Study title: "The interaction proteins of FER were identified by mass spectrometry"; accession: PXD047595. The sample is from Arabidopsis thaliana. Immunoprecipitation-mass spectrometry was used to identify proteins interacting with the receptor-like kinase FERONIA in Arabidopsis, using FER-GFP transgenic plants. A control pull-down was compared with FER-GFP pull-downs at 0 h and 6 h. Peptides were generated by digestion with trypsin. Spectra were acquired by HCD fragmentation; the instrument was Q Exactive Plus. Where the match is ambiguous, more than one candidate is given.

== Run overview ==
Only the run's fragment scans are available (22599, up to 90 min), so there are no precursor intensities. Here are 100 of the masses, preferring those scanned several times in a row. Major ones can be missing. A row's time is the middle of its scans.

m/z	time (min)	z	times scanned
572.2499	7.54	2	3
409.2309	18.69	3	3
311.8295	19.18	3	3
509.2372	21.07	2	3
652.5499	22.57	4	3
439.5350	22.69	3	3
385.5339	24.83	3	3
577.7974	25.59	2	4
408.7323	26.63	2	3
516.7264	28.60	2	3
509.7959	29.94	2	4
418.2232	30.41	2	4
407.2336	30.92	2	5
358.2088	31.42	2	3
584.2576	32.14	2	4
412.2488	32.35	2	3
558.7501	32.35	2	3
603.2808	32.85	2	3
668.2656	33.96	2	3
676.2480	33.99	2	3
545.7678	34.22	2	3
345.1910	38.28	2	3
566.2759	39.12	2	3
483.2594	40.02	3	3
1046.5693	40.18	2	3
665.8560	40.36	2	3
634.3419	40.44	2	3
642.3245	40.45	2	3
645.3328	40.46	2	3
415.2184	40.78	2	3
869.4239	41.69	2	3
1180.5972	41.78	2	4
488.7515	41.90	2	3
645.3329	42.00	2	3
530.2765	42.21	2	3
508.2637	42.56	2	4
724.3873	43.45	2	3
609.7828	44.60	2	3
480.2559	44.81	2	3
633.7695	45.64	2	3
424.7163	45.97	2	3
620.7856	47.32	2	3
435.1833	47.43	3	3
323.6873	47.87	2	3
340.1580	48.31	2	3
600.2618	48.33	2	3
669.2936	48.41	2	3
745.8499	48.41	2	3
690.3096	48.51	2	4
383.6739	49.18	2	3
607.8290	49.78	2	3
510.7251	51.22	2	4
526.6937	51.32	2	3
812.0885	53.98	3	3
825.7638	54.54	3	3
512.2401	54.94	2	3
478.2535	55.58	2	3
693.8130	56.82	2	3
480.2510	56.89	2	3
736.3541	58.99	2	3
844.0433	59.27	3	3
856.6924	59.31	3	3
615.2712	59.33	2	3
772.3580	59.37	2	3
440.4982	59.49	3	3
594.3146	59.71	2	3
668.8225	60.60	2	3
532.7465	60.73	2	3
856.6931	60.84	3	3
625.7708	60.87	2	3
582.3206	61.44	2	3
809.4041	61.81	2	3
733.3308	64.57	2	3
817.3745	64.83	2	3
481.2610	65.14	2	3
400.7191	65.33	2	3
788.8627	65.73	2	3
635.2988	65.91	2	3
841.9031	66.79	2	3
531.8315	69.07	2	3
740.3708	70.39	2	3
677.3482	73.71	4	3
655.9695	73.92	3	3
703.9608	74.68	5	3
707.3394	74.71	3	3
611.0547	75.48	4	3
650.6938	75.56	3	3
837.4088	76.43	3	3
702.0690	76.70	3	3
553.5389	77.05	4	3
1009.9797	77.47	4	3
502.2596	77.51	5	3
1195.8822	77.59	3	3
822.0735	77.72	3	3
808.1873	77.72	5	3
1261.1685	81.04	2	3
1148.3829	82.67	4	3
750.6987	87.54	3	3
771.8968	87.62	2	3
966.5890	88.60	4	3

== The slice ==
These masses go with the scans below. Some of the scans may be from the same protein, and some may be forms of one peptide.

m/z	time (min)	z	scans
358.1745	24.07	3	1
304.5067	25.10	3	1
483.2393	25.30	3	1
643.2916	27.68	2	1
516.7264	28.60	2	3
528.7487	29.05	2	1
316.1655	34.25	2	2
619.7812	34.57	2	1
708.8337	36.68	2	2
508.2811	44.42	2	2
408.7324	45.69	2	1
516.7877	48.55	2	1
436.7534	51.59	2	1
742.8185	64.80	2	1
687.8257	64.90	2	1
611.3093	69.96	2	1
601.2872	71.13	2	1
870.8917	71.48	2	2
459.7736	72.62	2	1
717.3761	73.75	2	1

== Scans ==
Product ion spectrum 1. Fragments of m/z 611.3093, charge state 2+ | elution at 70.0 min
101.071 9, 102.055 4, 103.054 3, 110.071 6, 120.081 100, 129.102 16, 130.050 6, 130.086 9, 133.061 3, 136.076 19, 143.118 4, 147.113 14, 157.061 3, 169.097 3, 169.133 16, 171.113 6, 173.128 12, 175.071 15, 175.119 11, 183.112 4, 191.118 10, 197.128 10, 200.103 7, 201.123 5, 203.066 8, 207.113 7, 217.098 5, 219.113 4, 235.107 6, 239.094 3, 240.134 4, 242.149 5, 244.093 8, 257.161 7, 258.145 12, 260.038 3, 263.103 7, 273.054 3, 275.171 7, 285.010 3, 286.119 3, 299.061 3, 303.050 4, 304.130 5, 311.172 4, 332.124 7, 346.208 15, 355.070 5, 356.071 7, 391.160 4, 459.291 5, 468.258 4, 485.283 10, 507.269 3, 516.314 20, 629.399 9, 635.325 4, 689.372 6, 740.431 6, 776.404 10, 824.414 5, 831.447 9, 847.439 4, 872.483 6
Peaks accounted for: 147.113 -> y1, 275.171 -> y2, 346.208 -> y3, 459.291 -> y4, 516.314 -> y5, 629.399 -> y6, 872.483 -> y8, 203.066 -> b2, 129.102 -> y1-H2O, 130.086 -> y1-NH3, 257.161 -> y2-H2O, 258.145 -> y2-NH3, 740.431 -> y7-NH3, 332.124 -> b3-H2O, 175.071 -> a2, 143.118 -> internal IG-CO, 171.113 -> internal IG, 200.103 -> internal AQ, 207.113 -> internal SF-CO, 217.098 -> internal SF-H2O, 235.107 -> internal SF, 242.149 -> internal QI, 244.093 -> internal DQ, 263.103 -> internal FD, 391.160 -> internal FDQ, 101.071 -> immonium Q, 120.081 -> immonium F
ID: DSFDQIGLAQK, 0.99

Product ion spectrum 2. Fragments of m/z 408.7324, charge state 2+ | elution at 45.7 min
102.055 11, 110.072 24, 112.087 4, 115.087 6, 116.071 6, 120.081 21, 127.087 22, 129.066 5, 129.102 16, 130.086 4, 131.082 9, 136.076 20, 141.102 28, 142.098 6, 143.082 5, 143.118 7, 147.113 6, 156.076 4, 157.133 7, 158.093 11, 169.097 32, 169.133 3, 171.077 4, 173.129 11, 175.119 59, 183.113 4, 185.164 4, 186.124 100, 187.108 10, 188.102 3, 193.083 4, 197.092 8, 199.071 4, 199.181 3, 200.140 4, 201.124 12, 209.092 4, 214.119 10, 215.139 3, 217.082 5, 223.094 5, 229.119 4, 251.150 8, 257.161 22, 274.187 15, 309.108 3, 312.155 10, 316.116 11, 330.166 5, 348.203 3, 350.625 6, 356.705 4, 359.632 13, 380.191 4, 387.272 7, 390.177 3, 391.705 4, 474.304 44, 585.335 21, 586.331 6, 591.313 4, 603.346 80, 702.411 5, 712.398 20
Peaks accounted for: 175.119 -> y1, 274.187 -> y2, 387.272 -> y3, 474.304 -> y4, 603.346 -> y5, 702.411 -> y6, 214.119 -> b2, 158.093 -> y1-NH3, 257.161 -> y2-NH3, 585.335 -> y5-H2O, 197.092 -> b2-NH3, 186.124 -> a2, 173.129 -> internal SI-CO, 183.113 -> internal SI-H2O, 199.071 -> internal ES-H2O, 201.124 -> internal SI, 217.082 -> internal ES, 229.119 -> internal VE, 312.155 -> internal ESI-H2O, 330.166 -> internal ESI, 102.055 -> immonium E, 112.087 -> immonium R-NH3
ID: NVESIVR, 0.95

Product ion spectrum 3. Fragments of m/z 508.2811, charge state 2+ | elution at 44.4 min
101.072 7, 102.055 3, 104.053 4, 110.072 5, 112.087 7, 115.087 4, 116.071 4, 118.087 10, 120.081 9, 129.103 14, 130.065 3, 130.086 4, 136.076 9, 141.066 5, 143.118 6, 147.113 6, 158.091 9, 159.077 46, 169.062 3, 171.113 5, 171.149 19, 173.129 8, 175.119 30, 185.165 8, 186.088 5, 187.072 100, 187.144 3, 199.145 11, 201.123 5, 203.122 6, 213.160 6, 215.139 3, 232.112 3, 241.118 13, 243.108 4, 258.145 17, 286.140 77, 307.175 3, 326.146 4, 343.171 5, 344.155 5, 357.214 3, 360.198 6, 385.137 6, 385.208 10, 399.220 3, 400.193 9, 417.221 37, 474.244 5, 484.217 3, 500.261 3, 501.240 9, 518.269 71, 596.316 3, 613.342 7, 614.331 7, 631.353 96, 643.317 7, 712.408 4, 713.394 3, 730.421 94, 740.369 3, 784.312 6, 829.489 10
Peaks accounted for: 175.119 -> y1, 360.198 -> y3, 417.221 -> y4, 518.269 -> y5, 631.353 -> y6, 730.421 -> y7, 829.489 -> y8, 187.072 -> b2, 286.140 -> b3, 385.208 -> b4, 158.091 -> y1-NH3, 343.171 -> y3-NH3, 400.193 -> y4-NH3, 500.261 -> y5-H2O, 501.240 -> y5-NH3, 613.342 -> y6-H2O, 614.331 -> y6-NH3, 307.175 -> y6-H2O^2, 712.408 -> y7-H2O, 169.062 -> b2-H2O, 159.077 -> a2, 258.145 -> a3, 357.214 -> a4, 143.118 -> internal AV-CO, 171.113 -> internal AV, 171.149 -> internal VV-CO, 185.165 -> internal VL-CO, 186.088 -> internal GQ, 187.144 -> internal LT-CO, 199.145 -> internal VV, 213.160 -> internal VL, 215.139 -> internal LT, 243.108 -> internal GGQ, 344.155 -> internal TGGQ, 101.072 -> immonium Q, 112.087 -> immonium R-NH3
ID: DAVVLTGGQR, 0.99

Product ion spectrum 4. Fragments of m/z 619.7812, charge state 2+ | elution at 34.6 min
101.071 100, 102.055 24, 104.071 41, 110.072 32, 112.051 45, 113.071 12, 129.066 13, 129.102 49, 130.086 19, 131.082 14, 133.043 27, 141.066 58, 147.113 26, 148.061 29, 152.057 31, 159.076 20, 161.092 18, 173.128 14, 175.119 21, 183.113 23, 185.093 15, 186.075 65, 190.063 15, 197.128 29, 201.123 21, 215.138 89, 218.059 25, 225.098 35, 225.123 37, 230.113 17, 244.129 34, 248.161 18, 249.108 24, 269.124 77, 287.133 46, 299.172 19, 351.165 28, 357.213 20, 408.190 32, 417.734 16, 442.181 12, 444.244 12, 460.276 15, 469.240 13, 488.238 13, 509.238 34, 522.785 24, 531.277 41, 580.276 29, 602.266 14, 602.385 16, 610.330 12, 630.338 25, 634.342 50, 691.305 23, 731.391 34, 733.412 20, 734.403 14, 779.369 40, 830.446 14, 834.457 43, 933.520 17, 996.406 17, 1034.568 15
Peaks accounted for: 147.113 -> y1, 248.161 -> y2, 408.190 -> y3, 509.238 -> y4, 580.276 -> y5, 779.369 -> y7, 129.102 -> y1-H2O, 130.086 -> y1-NH3, 691.305 -> y6-NH3, 225.123 -> b2-H2O, 102.055 -> a1, 215.138 -> a2, 101.071 -> immonium Q, 133.043 -> immonium C(cam)
ID: ELGC[Carbamidomethyl]AQATC[Carbamidomethyl]TK, 0.95

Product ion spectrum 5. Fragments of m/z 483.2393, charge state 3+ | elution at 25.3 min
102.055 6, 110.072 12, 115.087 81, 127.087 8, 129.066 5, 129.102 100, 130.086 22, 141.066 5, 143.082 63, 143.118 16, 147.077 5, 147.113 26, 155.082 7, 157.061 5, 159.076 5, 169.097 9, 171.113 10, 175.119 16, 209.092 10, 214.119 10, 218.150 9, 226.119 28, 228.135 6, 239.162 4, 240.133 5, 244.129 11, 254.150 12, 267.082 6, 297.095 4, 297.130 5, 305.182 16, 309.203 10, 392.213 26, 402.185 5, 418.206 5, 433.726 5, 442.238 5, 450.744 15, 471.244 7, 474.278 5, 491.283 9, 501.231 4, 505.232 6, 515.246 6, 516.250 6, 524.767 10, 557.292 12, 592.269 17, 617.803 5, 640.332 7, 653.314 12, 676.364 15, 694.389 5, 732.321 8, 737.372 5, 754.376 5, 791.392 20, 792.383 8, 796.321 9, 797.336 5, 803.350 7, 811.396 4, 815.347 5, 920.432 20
Peaks accounted for: 147.113 -> y1, 218.150 -> y2, 305.182 -> y3, 392.213 -> y4, 491.283 -> y5, 676.364 -> y8, 791.392 -> y9, 920.432 -> y10, 524.767 -> y11^2, 617.803 -> y13^2, 653.314 -> y14^2, 143.082 -> b2, 214.119 -> b3, 129.102 -> y1-H2O, 130.086 -> y1-NH3, 516.250 -> y11-NH3^2, 115.087 -> a2, 129.066 -> internal GA, 141.066 -> internal SA-H2O, 143.118 -> internal AV-CO, 159.076 -> internal SA, 171.113 -> internal AV, 228.135 -> internal GAV, 244.129 -> internal DK, 102.055 -> immonium E
ID: AAAADKEDGGAVSSAK, 0.99

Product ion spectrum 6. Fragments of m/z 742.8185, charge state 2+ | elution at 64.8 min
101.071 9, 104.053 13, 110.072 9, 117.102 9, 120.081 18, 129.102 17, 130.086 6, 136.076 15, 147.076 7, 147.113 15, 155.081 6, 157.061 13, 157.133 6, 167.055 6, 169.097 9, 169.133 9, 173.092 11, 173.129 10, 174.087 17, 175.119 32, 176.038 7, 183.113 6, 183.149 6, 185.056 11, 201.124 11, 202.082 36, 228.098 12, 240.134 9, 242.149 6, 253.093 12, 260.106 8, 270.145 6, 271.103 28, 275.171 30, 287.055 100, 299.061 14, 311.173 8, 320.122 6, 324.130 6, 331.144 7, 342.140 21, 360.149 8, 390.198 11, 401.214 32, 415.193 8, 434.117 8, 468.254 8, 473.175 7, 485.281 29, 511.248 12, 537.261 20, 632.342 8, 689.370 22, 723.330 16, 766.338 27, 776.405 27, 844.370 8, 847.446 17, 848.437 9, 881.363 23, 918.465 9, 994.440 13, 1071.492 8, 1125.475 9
Peaks accounted for: 147.113 -> y1, 275.171 -> y3, 390.198 -> y4, 537.261 -> y5, 766.338 -> y8, 881.363 -> y9, 994.440 -> y10, 1125.475 -> y11, 202.082 -> b2, 360.149 -> b4, 129.102 -> y1-H2O, 130.086 -> y1-NH3, 201.124 -> y2-NH3, 185.056 -> b2-NH3, 271.103 -> b3-H2O, 342.140 -> b4-H2O, 473.175 -> b5-H2O, 174.087 -> a2, 320.122 -> internal GDF, 104.053 -> immonium M, 120.081 -> immonium F
ID: NSSAMIDGGDFDGAK, 0.99

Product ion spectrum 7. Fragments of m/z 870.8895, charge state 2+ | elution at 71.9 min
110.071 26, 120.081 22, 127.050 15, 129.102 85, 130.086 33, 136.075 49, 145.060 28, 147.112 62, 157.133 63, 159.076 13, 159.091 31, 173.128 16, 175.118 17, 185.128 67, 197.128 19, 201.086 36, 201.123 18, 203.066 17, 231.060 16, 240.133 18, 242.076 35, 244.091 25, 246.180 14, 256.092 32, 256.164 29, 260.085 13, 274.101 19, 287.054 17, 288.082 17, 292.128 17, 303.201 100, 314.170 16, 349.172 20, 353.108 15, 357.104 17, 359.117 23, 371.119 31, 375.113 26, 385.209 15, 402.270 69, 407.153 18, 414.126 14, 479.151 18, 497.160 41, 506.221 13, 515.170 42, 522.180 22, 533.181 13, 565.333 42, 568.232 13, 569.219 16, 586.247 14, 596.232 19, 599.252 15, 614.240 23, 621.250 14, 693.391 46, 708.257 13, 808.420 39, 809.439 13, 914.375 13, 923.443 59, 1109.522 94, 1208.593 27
Peaks accounted for: 147.112 -> y1, 246.180 -> y2, 303.201 -> y3, 402.270 -> y4, 565.333 -> y5, 693.391 -> y7, 808.420 -> y8, 923.443 -> y9, 1109.522 -> y10, 1208.593 -> y11, 145.060 -> b2, 260.085 -> b3, 375.113 -> b4, 533.181 -> b6, 129.102 -> y1-H2O, 130.086 -> y1-NH3, 127.050 -> b2-H2O, 242.076 -> b3-H2O, 357.104 -> b4-H2O, 414.126 -> b5-H2O, 515.170 -> b6-H2O, 614.240 -> b7-H2O, 159.076 -> internal GT, 173.128 -> internal TV-CO, 201.123 -> internal TV, 203.066 -> internal SD, 231.060 -> internal DD, 244.091 -> internal DGA, 256.092 -> internal DGT-H2O, 256.164 -> internal VGV, 274.101 -> internal DGT, 288.082 -> internal DDG, 292.128 -> internal GAY, 359.117 -> internal DDGA, 407.153 -> internal DGAY, 136.075 -> immonium Y, 159.091 -> immonium W
ID: GSDDGTVWDDGAYVGVK, 0.99

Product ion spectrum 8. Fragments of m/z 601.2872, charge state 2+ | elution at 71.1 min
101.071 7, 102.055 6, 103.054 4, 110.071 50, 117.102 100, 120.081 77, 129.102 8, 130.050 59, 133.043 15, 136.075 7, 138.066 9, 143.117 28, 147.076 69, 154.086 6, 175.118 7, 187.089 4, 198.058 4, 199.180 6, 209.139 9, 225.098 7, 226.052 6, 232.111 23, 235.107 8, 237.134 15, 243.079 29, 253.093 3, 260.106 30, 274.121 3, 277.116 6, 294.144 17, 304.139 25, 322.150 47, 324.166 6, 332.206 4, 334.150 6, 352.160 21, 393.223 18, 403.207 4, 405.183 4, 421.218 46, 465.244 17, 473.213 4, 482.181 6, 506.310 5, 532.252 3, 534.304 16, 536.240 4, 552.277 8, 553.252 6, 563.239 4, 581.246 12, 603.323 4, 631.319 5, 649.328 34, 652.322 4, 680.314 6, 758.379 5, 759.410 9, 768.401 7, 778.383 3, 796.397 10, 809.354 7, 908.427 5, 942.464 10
Peaks accounted for: 147.076 -> y1, 294.144 -> y2, 758.379 -> y6, 942.464 -> y8, 260.106 -> b2, 581.246 -> b5, 680.314 -> b6, 908.427 -> b8, 130.050 -> y1-NH3, 277.116 -> y2-NH3, 563.239 -> b5-H2O, 232.111 -> a2, 553.252 -> a5, 652.322 -> a6, 304.139 -> internal PSH-H2O, 322.150 -> internal PSH, 324.166 -> internal SHV, 421.218 -> internal PSHV, 465.244 -> internal HVLD, 482.181 -> internal C[Carbamidomethyl]PSH, 534.304 -> internal PSHVL, 649.328 -> internal PSHVLD, 101.071 -> immonium Q, 110.071 -> immonium H, 120.081 -> immonium F, 133.043 -> immonium C(cam)
ID: VC[Carbamidomethyl]PSHVLDFQ, 0.99

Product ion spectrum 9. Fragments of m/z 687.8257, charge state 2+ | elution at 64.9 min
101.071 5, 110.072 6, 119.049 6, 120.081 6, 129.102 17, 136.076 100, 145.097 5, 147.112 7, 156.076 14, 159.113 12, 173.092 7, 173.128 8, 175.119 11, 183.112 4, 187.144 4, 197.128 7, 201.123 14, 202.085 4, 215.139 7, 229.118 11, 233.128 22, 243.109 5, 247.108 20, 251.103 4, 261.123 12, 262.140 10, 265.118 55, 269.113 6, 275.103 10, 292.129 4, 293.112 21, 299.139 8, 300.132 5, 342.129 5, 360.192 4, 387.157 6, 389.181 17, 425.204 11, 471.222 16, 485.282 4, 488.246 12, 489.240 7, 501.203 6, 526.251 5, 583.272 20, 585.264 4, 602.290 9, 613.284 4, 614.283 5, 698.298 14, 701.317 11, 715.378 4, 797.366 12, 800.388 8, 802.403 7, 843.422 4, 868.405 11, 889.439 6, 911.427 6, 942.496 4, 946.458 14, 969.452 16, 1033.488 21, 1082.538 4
Peaks accounted for: 147.112 -> y1, 262.140 -> y2, 425.204 -> y3, 526.251 -> y4, 583.272 -> y5, 698.298 -> y6, 797.366 -> y7, 868.405 -> y8, 969.452 -> y9, 1082.538 -> y10, 293.112 -> b2, 129.102 -> y1-H2O, 275.103 -> b2-H2O, 489.240 -> b4-H2O, 265.118 -> a2, 145.097 -> internal TA-CO, 173.092 -> internal TA, 187.144 -> internal IT-CO, 197.128 -> internal IT-H2O, 215.139 -> internal IT, 136.076 -> immonium Y
ID: EYITAVDGTYDK, 0.99

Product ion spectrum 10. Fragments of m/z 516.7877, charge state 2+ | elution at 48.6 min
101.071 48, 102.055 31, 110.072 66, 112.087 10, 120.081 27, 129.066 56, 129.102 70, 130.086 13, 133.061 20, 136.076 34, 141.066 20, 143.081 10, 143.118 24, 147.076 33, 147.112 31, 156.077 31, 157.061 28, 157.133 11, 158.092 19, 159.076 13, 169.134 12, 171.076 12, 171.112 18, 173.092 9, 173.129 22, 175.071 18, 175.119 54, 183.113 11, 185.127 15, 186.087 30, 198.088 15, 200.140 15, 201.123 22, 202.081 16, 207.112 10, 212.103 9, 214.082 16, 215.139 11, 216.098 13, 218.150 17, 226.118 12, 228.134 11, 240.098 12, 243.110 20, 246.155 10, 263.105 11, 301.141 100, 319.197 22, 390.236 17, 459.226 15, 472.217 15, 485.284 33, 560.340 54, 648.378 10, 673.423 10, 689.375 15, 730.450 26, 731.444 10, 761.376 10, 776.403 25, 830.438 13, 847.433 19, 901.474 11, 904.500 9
Peaks accounted for: 147.112 -> y1, 218.150 -> y2, 319.197 -> y3, 390.236 -> y4, 560.340 -> y6, 673.423 -> y7, 730.450 -> y8, 904.500 -> y10, 129.066 -> b2, 216.098 -> b3, 129.102 -> y1-H2O, 130.086 -> y1-NH3, 200.140 -> y2-H2O, 201.123 -> y2-NH3, 198.088 -> b3-H2O, 101.071 -> a2, 228.134 -> internal GLG
ID: GASSGLGLATAK, 0.99

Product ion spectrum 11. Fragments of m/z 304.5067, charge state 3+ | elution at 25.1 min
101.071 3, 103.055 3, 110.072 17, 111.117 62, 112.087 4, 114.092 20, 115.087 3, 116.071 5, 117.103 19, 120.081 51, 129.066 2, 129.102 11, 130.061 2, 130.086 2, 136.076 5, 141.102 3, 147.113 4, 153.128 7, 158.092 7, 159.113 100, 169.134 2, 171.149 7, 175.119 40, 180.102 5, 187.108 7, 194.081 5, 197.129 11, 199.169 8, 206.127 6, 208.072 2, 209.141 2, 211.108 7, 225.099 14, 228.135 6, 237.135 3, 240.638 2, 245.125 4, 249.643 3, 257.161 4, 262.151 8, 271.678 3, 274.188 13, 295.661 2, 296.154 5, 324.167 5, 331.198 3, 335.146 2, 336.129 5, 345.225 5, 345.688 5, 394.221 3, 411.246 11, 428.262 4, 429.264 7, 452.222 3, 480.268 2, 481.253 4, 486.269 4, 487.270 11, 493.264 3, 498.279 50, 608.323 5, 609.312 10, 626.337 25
Peaks accounted for: 175.119 -> y1, 274.188 -> y2, 411.246 -> y3, 206.127 -> y3^2, 498.279 -> y4, 249.643 -> y4^2, 626.337 -> y5, 187.108 -> b2, 158.092 -> y1-NH3, 257.161 -> y2-NH3, 394.221 -> y3-NH3, 480.268 -> y4-H2O, 481.253 -> y4-NH3, 240.638 -> y4-H2O^2, 608.323 -> y5-H2O, 609.312 -> y5-NH3, 159.113 -> a2, 209.141 -> internal HV-CO, 225.099 -> internal SH, 228.135 -> internal VQ, 237.135 -> internal HV, 324.167 -> internal SHV, 452.222 -> internal VQSH, 101.071 -> immonium Q, 110.072 -> immonium H, 112.087 -> immonium R-NH3
ID: SVVQSHVR, 0.99

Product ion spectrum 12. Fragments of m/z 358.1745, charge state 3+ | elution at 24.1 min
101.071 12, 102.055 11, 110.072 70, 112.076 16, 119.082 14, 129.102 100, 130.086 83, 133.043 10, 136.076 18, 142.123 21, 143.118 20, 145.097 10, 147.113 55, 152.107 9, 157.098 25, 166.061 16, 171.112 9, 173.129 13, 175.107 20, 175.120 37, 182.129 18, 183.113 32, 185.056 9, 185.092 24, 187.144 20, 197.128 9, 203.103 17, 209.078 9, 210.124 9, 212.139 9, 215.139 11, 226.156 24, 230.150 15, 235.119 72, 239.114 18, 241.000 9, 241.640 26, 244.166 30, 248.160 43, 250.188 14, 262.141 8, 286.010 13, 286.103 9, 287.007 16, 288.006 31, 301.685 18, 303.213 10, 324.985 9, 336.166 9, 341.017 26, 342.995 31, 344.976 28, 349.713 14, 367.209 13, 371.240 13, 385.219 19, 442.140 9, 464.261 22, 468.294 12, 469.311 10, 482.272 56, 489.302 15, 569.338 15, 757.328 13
Peaks accounted for: 147.113 -> y1, 248.160 -> y2, 385.219 -> y3, 482.272 -> y4, 241.640 -> y4^2, 757.328 -> y6, 215.139 -> b2, 129.102 -> y1-H2O, 130.086 -> y1-NH3, 230.150 -> y2-H2O, 367.209 -> y3-H2O, 464.261 -> y4-H2O, 197.128 -> b2-H2O, 187.144 -> a2, 336.166 -> internal PHT, 110.072 -> immonium H, 133.043 -> immonium C(cam)
ID: LTTC[Carbamidomethyl]DPHTK, 0.99

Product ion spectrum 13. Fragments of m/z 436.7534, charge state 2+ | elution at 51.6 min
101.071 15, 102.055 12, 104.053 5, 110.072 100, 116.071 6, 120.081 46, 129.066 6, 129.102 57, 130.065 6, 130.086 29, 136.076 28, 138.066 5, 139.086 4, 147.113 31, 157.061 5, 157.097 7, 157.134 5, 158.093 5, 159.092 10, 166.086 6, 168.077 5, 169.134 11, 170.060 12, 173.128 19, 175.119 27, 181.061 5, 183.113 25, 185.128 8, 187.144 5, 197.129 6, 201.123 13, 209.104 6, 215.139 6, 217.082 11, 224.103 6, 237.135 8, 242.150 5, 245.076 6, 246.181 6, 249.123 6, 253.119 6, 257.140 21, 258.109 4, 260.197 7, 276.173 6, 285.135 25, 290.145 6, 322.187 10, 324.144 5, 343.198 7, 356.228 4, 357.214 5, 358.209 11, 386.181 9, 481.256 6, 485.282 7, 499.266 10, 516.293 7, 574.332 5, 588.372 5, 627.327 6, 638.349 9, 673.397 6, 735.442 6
Peaks accounted for: 147.113 -> y1, 246.181 -> y2, 588.372 -> y5, 735.442 -> y6, 285.135 -> b2, 386.181 -> b3, 499.266 -> b4, 627.327 -> b5, 129.102 -> y1-H2O, 130.086 -> y1-NH3, 356.228 -> y3-H2O, 357.214 -> y3-NH3, 481.256 -> b4-H2O, 257.140 -> a2, 343.198 -> internal TLQ, 101.071 -> immonium Q, 110.072 -> immonium H, 120.081 -> immonium F
ID: HFTLQVK, 0.99

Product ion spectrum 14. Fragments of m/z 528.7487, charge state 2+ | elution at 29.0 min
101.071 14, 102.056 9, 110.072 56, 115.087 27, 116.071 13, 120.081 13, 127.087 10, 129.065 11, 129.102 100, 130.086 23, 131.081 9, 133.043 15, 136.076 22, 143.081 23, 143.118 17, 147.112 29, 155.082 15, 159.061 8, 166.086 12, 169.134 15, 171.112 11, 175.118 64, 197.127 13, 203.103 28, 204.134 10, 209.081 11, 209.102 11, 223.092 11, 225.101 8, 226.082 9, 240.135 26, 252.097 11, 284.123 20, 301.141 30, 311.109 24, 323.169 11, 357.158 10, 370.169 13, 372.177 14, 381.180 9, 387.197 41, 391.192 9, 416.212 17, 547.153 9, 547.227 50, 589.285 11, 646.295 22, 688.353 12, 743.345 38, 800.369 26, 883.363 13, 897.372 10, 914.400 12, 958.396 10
Peaks accounted for: 175.118 -> y1, 387.197 -> y3, 547.227 -> y4, 646.295 -> y5, 743.345 -> y6, 372.177 -> y6^2, 800.369 -> y7, 143.081 -> b2, 370.169 -> y3-NH3, 115.087 -> a2, 357.158 -> internal PVC[Carbamidomethyl], 133.043 -> immonium C(cam)
ID: AANGPVC[Carbamidomethyl]PDR, 0.99

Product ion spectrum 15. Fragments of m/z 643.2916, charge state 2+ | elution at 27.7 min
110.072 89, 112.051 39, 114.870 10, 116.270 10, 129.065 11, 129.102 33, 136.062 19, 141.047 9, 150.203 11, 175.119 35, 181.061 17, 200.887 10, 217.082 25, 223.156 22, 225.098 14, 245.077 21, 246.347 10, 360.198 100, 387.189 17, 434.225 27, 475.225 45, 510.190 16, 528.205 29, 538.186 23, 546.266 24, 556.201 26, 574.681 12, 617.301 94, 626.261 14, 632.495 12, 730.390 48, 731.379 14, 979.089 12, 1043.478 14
Peaks accounted for: 175.119 -> y1, 360.198 -> y3, 475.225 -> y4, 546.266 -> y5, 617.301 -> y6, 730.390 -> y7, 434.225 -> y8^2, 245.077 -> b2, 556.201 -> b5, 538.186 -> b5-H2O, 217.082 -> a2, 528.205 -> a5, 225.098 -> internal SH, 110.072 -> immonium H
ID: DESSHIAAN[Deamidated]GQR, 0.99

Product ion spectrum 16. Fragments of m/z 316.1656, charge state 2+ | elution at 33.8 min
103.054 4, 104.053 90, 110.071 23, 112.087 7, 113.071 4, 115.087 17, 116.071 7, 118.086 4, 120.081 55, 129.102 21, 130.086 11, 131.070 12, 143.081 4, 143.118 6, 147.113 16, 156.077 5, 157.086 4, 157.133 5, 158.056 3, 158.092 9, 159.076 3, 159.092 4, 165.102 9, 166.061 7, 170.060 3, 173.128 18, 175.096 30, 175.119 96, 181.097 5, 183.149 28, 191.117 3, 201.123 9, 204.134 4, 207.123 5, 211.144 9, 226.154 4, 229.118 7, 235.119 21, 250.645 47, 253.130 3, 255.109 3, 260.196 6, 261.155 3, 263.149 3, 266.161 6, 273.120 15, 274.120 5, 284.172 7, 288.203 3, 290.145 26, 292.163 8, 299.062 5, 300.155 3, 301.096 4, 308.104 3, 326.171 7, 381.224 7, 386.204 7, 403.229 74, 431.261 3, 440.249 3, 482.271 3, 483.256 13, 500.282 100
Peaks accounted for: 147.113 -> y1, 204.134 -> y2, 261.155 -> y3, 403.229 -> y5, 500.282 -> y6, 250.645 -> y6^2, 129.102 -> y1-H2O, 130.086 -> y1-NH3, 386.204 -> y5-NH3, 483.256 -> y6-NH3, 104.053 -> immonium M
ID: MPAAGGK, 0.80

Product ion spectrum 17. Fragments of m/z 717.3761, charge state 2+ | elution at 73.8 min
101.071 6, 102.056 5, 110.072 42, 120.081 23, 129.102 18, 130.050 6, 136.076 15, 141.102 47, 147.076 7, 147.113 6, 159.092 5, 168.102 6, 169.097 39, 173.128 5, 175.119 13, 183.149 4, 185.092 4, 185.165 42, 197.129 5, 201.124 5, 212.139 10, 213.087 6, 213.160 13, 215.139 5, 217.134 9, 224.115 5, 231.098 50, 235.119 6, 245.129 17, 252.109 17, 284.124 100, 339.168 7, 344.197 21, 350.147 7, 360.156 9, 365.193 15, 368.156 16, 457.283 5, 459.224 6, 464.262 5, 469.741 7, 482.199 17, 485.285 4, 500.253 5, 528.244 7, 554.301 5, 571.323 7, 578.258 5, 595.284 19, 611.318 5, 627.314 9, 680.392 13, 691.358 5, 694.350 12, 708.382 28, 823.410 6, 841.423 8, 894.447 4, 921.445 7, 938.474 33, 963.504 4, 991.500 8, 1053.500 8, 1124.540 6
Peaks accounted for: 231.098 -> y2, 368.156 -> y3, 482.199 -> y4, 595.284 -> y5, 694.350 -> y6, 841.423 -> y7, 938.474 -> y8, 469.741 -> y8^2, 1053.500 -> y9, 1124.540 -> y10, 213.160 -> b2, 213.087 -> y2-H2O, 350.147 -> y3-H2O, 578.258 -> y5-NH3, 339.168 -> y6-NH3^2, 823.410 -> y7-H2O, 921.445 -> y8-NH3, 185.165 -> a2, 141.102 -> internal PA-CO, 169.097 -> internal PA, 217.134 -> internal PF-CO, 224.115 -> internal NH-CO, 235.119 -> internal HP, 245.129 -> internal PF, 252.109 -> internal NH, 284.124 -> internal PAD, 344.197 -> internal PFV, 360.156 -> internal DPF, 365.193 -> internal INH, 457.283 -> internal PFVI, 459.224 -> internal DPFV, 464.262 -> internal VINH, 528.244 -> internal PADPF, 571.323 -> internal PFVIN, 627.314 -> internal PADPFV, 708.382 -> internal PFVINH, 110.072 -> immonium H, 120.081 -> immonium F
ID: VLPADPFVINHPD, 0.99

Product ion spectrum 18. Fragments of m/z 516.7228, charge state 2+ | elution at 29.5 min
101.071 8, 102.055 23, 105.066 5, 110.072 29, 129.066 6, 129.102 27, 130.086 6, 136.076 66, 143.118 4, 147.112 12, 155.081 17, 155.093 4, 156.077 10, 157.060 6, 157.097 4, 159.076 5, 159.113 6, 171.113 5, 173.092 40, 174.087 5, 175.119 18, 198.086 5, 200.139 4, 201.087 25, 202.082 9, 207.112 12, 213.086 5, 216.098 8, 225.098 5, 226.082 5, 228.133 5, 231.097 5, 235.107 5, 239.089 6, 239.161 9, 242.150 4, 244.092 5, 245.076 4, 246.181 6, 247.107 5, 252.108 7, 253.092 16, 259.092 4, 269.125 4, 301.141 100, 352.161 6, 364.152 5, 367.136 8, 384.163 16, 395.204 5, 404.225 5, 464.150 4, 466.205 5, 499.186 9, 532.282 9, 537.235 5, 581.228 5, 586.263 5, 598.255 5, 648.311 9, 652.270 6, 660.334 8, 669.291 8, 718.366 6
Peaks accounted for: 247.107 -> y2, 384.163 -> y3, 499.186 -> y4, 598.255 -> y5, 669.291 -> y6, 201.087 -> b2, 364.152 -> b3, 367.136 -> y3-NH3, 581.228 -> y5-NH3, 652.270 -> y6-NH3, 173.092 -> a2, 352.161 -> internal VDH, 466.205 -> internal VDHN, 102.055 -> immonium E, 110.072 -> immonium H, 136.076 -> immonium Y
ID: AEYAVDHNN, 0.99

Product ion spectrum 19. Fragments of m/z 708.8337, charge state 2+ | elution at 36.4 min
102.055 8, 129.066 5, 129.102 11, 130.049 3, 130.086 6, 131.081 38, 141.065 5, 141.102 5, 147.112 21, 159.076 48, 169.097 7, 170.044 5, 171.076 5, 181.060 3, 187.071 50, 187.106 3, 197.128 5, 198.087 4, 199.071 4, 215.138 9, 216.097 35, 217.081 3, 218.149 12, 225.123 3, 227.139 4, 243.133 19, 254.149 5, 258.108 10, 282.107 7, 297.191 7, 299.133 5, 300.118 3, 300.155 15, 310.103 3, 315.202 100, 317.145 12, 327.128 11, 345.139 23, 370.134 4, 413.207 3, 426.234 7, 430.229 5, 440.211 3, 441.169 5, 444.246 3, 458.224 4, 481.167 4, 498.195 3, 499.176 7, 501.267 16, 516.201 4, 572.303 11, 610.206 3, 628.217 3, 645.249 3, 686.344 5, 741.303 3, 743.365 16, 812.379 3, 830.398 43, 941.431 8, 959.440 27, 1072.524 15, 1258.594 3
Peaks accounted for: no assignments
ID: unassigned

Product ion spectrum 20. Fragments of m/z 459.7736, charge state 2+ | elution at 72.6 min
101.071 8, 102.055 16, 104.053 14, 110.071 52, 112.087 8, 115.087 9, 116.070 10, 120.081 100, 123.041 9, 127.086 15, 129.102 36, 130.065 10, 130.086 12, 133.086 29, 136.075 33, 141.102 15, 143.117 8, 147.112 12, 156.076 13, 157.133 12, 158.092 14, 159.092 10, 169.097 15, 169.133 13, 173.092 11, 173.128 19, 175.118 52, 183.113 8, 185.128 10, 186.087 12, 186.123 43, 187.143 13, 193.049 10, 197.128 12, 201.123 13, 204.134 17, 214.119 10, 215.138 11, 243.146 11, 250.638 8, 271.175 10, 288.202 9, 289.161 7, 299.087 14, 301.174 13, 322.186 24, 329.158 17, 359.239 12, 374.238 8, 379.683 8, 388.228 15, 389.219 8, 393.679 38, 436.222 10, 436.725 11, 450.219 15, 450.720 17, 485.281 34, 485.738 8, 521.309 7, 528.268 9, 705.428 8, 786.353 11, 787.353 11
Peaks accounted for: 147.112 -> y1, 204.134 -> y2, 374.238 -> y4, 521.309 -> y5, 705.428 -> y7, 214.119 -> b2, 129.102 -> y1-H2O, 130.086 -> y1-NH3, 186.123 -> a2, 389.219 -> internal ALFG, 120.081 -> immonium F
ID: NVALFGIGK, 0.98

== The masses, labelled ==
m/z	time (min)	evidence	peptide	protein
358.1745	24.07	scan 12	LTTC[Carbamidomethyl]DPHTK	chorismate mutase (A0A7G2FDR8) (or a close relative)
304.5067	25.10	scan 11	SVVQSHVR	PER69
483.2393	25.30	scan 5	AAAADKEDGGAVSSAK	TOC159
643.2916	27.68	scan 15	DESSHIAAN[Deamidated]GQR	TOC75-3
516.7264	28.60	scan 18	AEYAVDHNN	TOC75-3
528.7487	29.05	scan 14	AANGPVC[Carbamidomethyl]PDR	At4g30140
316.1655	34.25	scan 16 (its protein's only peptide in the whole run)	MPAAGGK (uncertain)	APE1L, if the peptide is right (rests on one peptide)
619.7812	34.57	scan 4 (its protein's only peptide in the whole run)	ELGC[Carbamidomethyl]AQATC[Carbamidomethyl]TK	hypothetical protein (A0A5S9YHU9) (rests on one peptide)
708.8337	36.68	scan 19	unknown	-
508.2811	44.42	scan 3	DAVVLTGGQR	PER69
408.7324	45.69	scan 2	NVESIVR	PER69 (or a close relative)
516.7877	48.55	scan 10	GASSGLGLATAK	PORB (or a close relative)
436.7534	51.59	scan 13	HFTLQVK	PBP1
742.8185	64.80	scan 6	NSSAMIDGGDFDGAK	PORB
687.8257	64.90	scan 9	EYITAVDGTYDK	PBP1
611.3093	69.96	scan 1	DSFDQIGLAQK	CHC1 (or a close relative)
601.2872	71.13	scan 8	VC[Carbamidomethyl]PSHVLDFQ	BCA1
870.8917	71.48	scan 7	GSDDGTVWDDGAYVGVK	PBP1
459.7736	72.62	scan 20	NVALFGIGK	At4g30140
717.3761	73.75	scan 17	VLPADPFVINHPD	PBP1

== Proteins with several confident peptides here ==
- Scans 2, 3 and 11: 3 peptides of Peroxidase 69 (PER69, Q96511). These scans cover residues 48-62 and 138-147 of its 331 residues. 1 of the peptides could also come from a close relative.
- Scans 6 and 10: 2 peptides of Protochlorophyllide reductase B, chloroplastic (PORB, P21218). These scans cover residues 95-106 and 260-274 of its 401 residues. 1 of the peptides could also come from a close relative.
- Scans 7, 9, 13 and 17: 4 peptides of PYK10-binding protein 1 (PBP1, O04314). These scans cover residues 62-74, 112-118, 159-175 and 223-234 of its 298 residues.
- Scans 14 and 20: 2 peptides of GDSL esterase/lipase At4g30140 (At4g30140, Q9SZW7). These scans cover residues 209-217 and 300-309 of its 348 residues.
- Scans 15 and 18: 2 peptides of Protein TOC75-3, chloroplastic (TOC75-3, Q9STE8). These scans cover residues 592-603 and 797-805 of its 818 residues.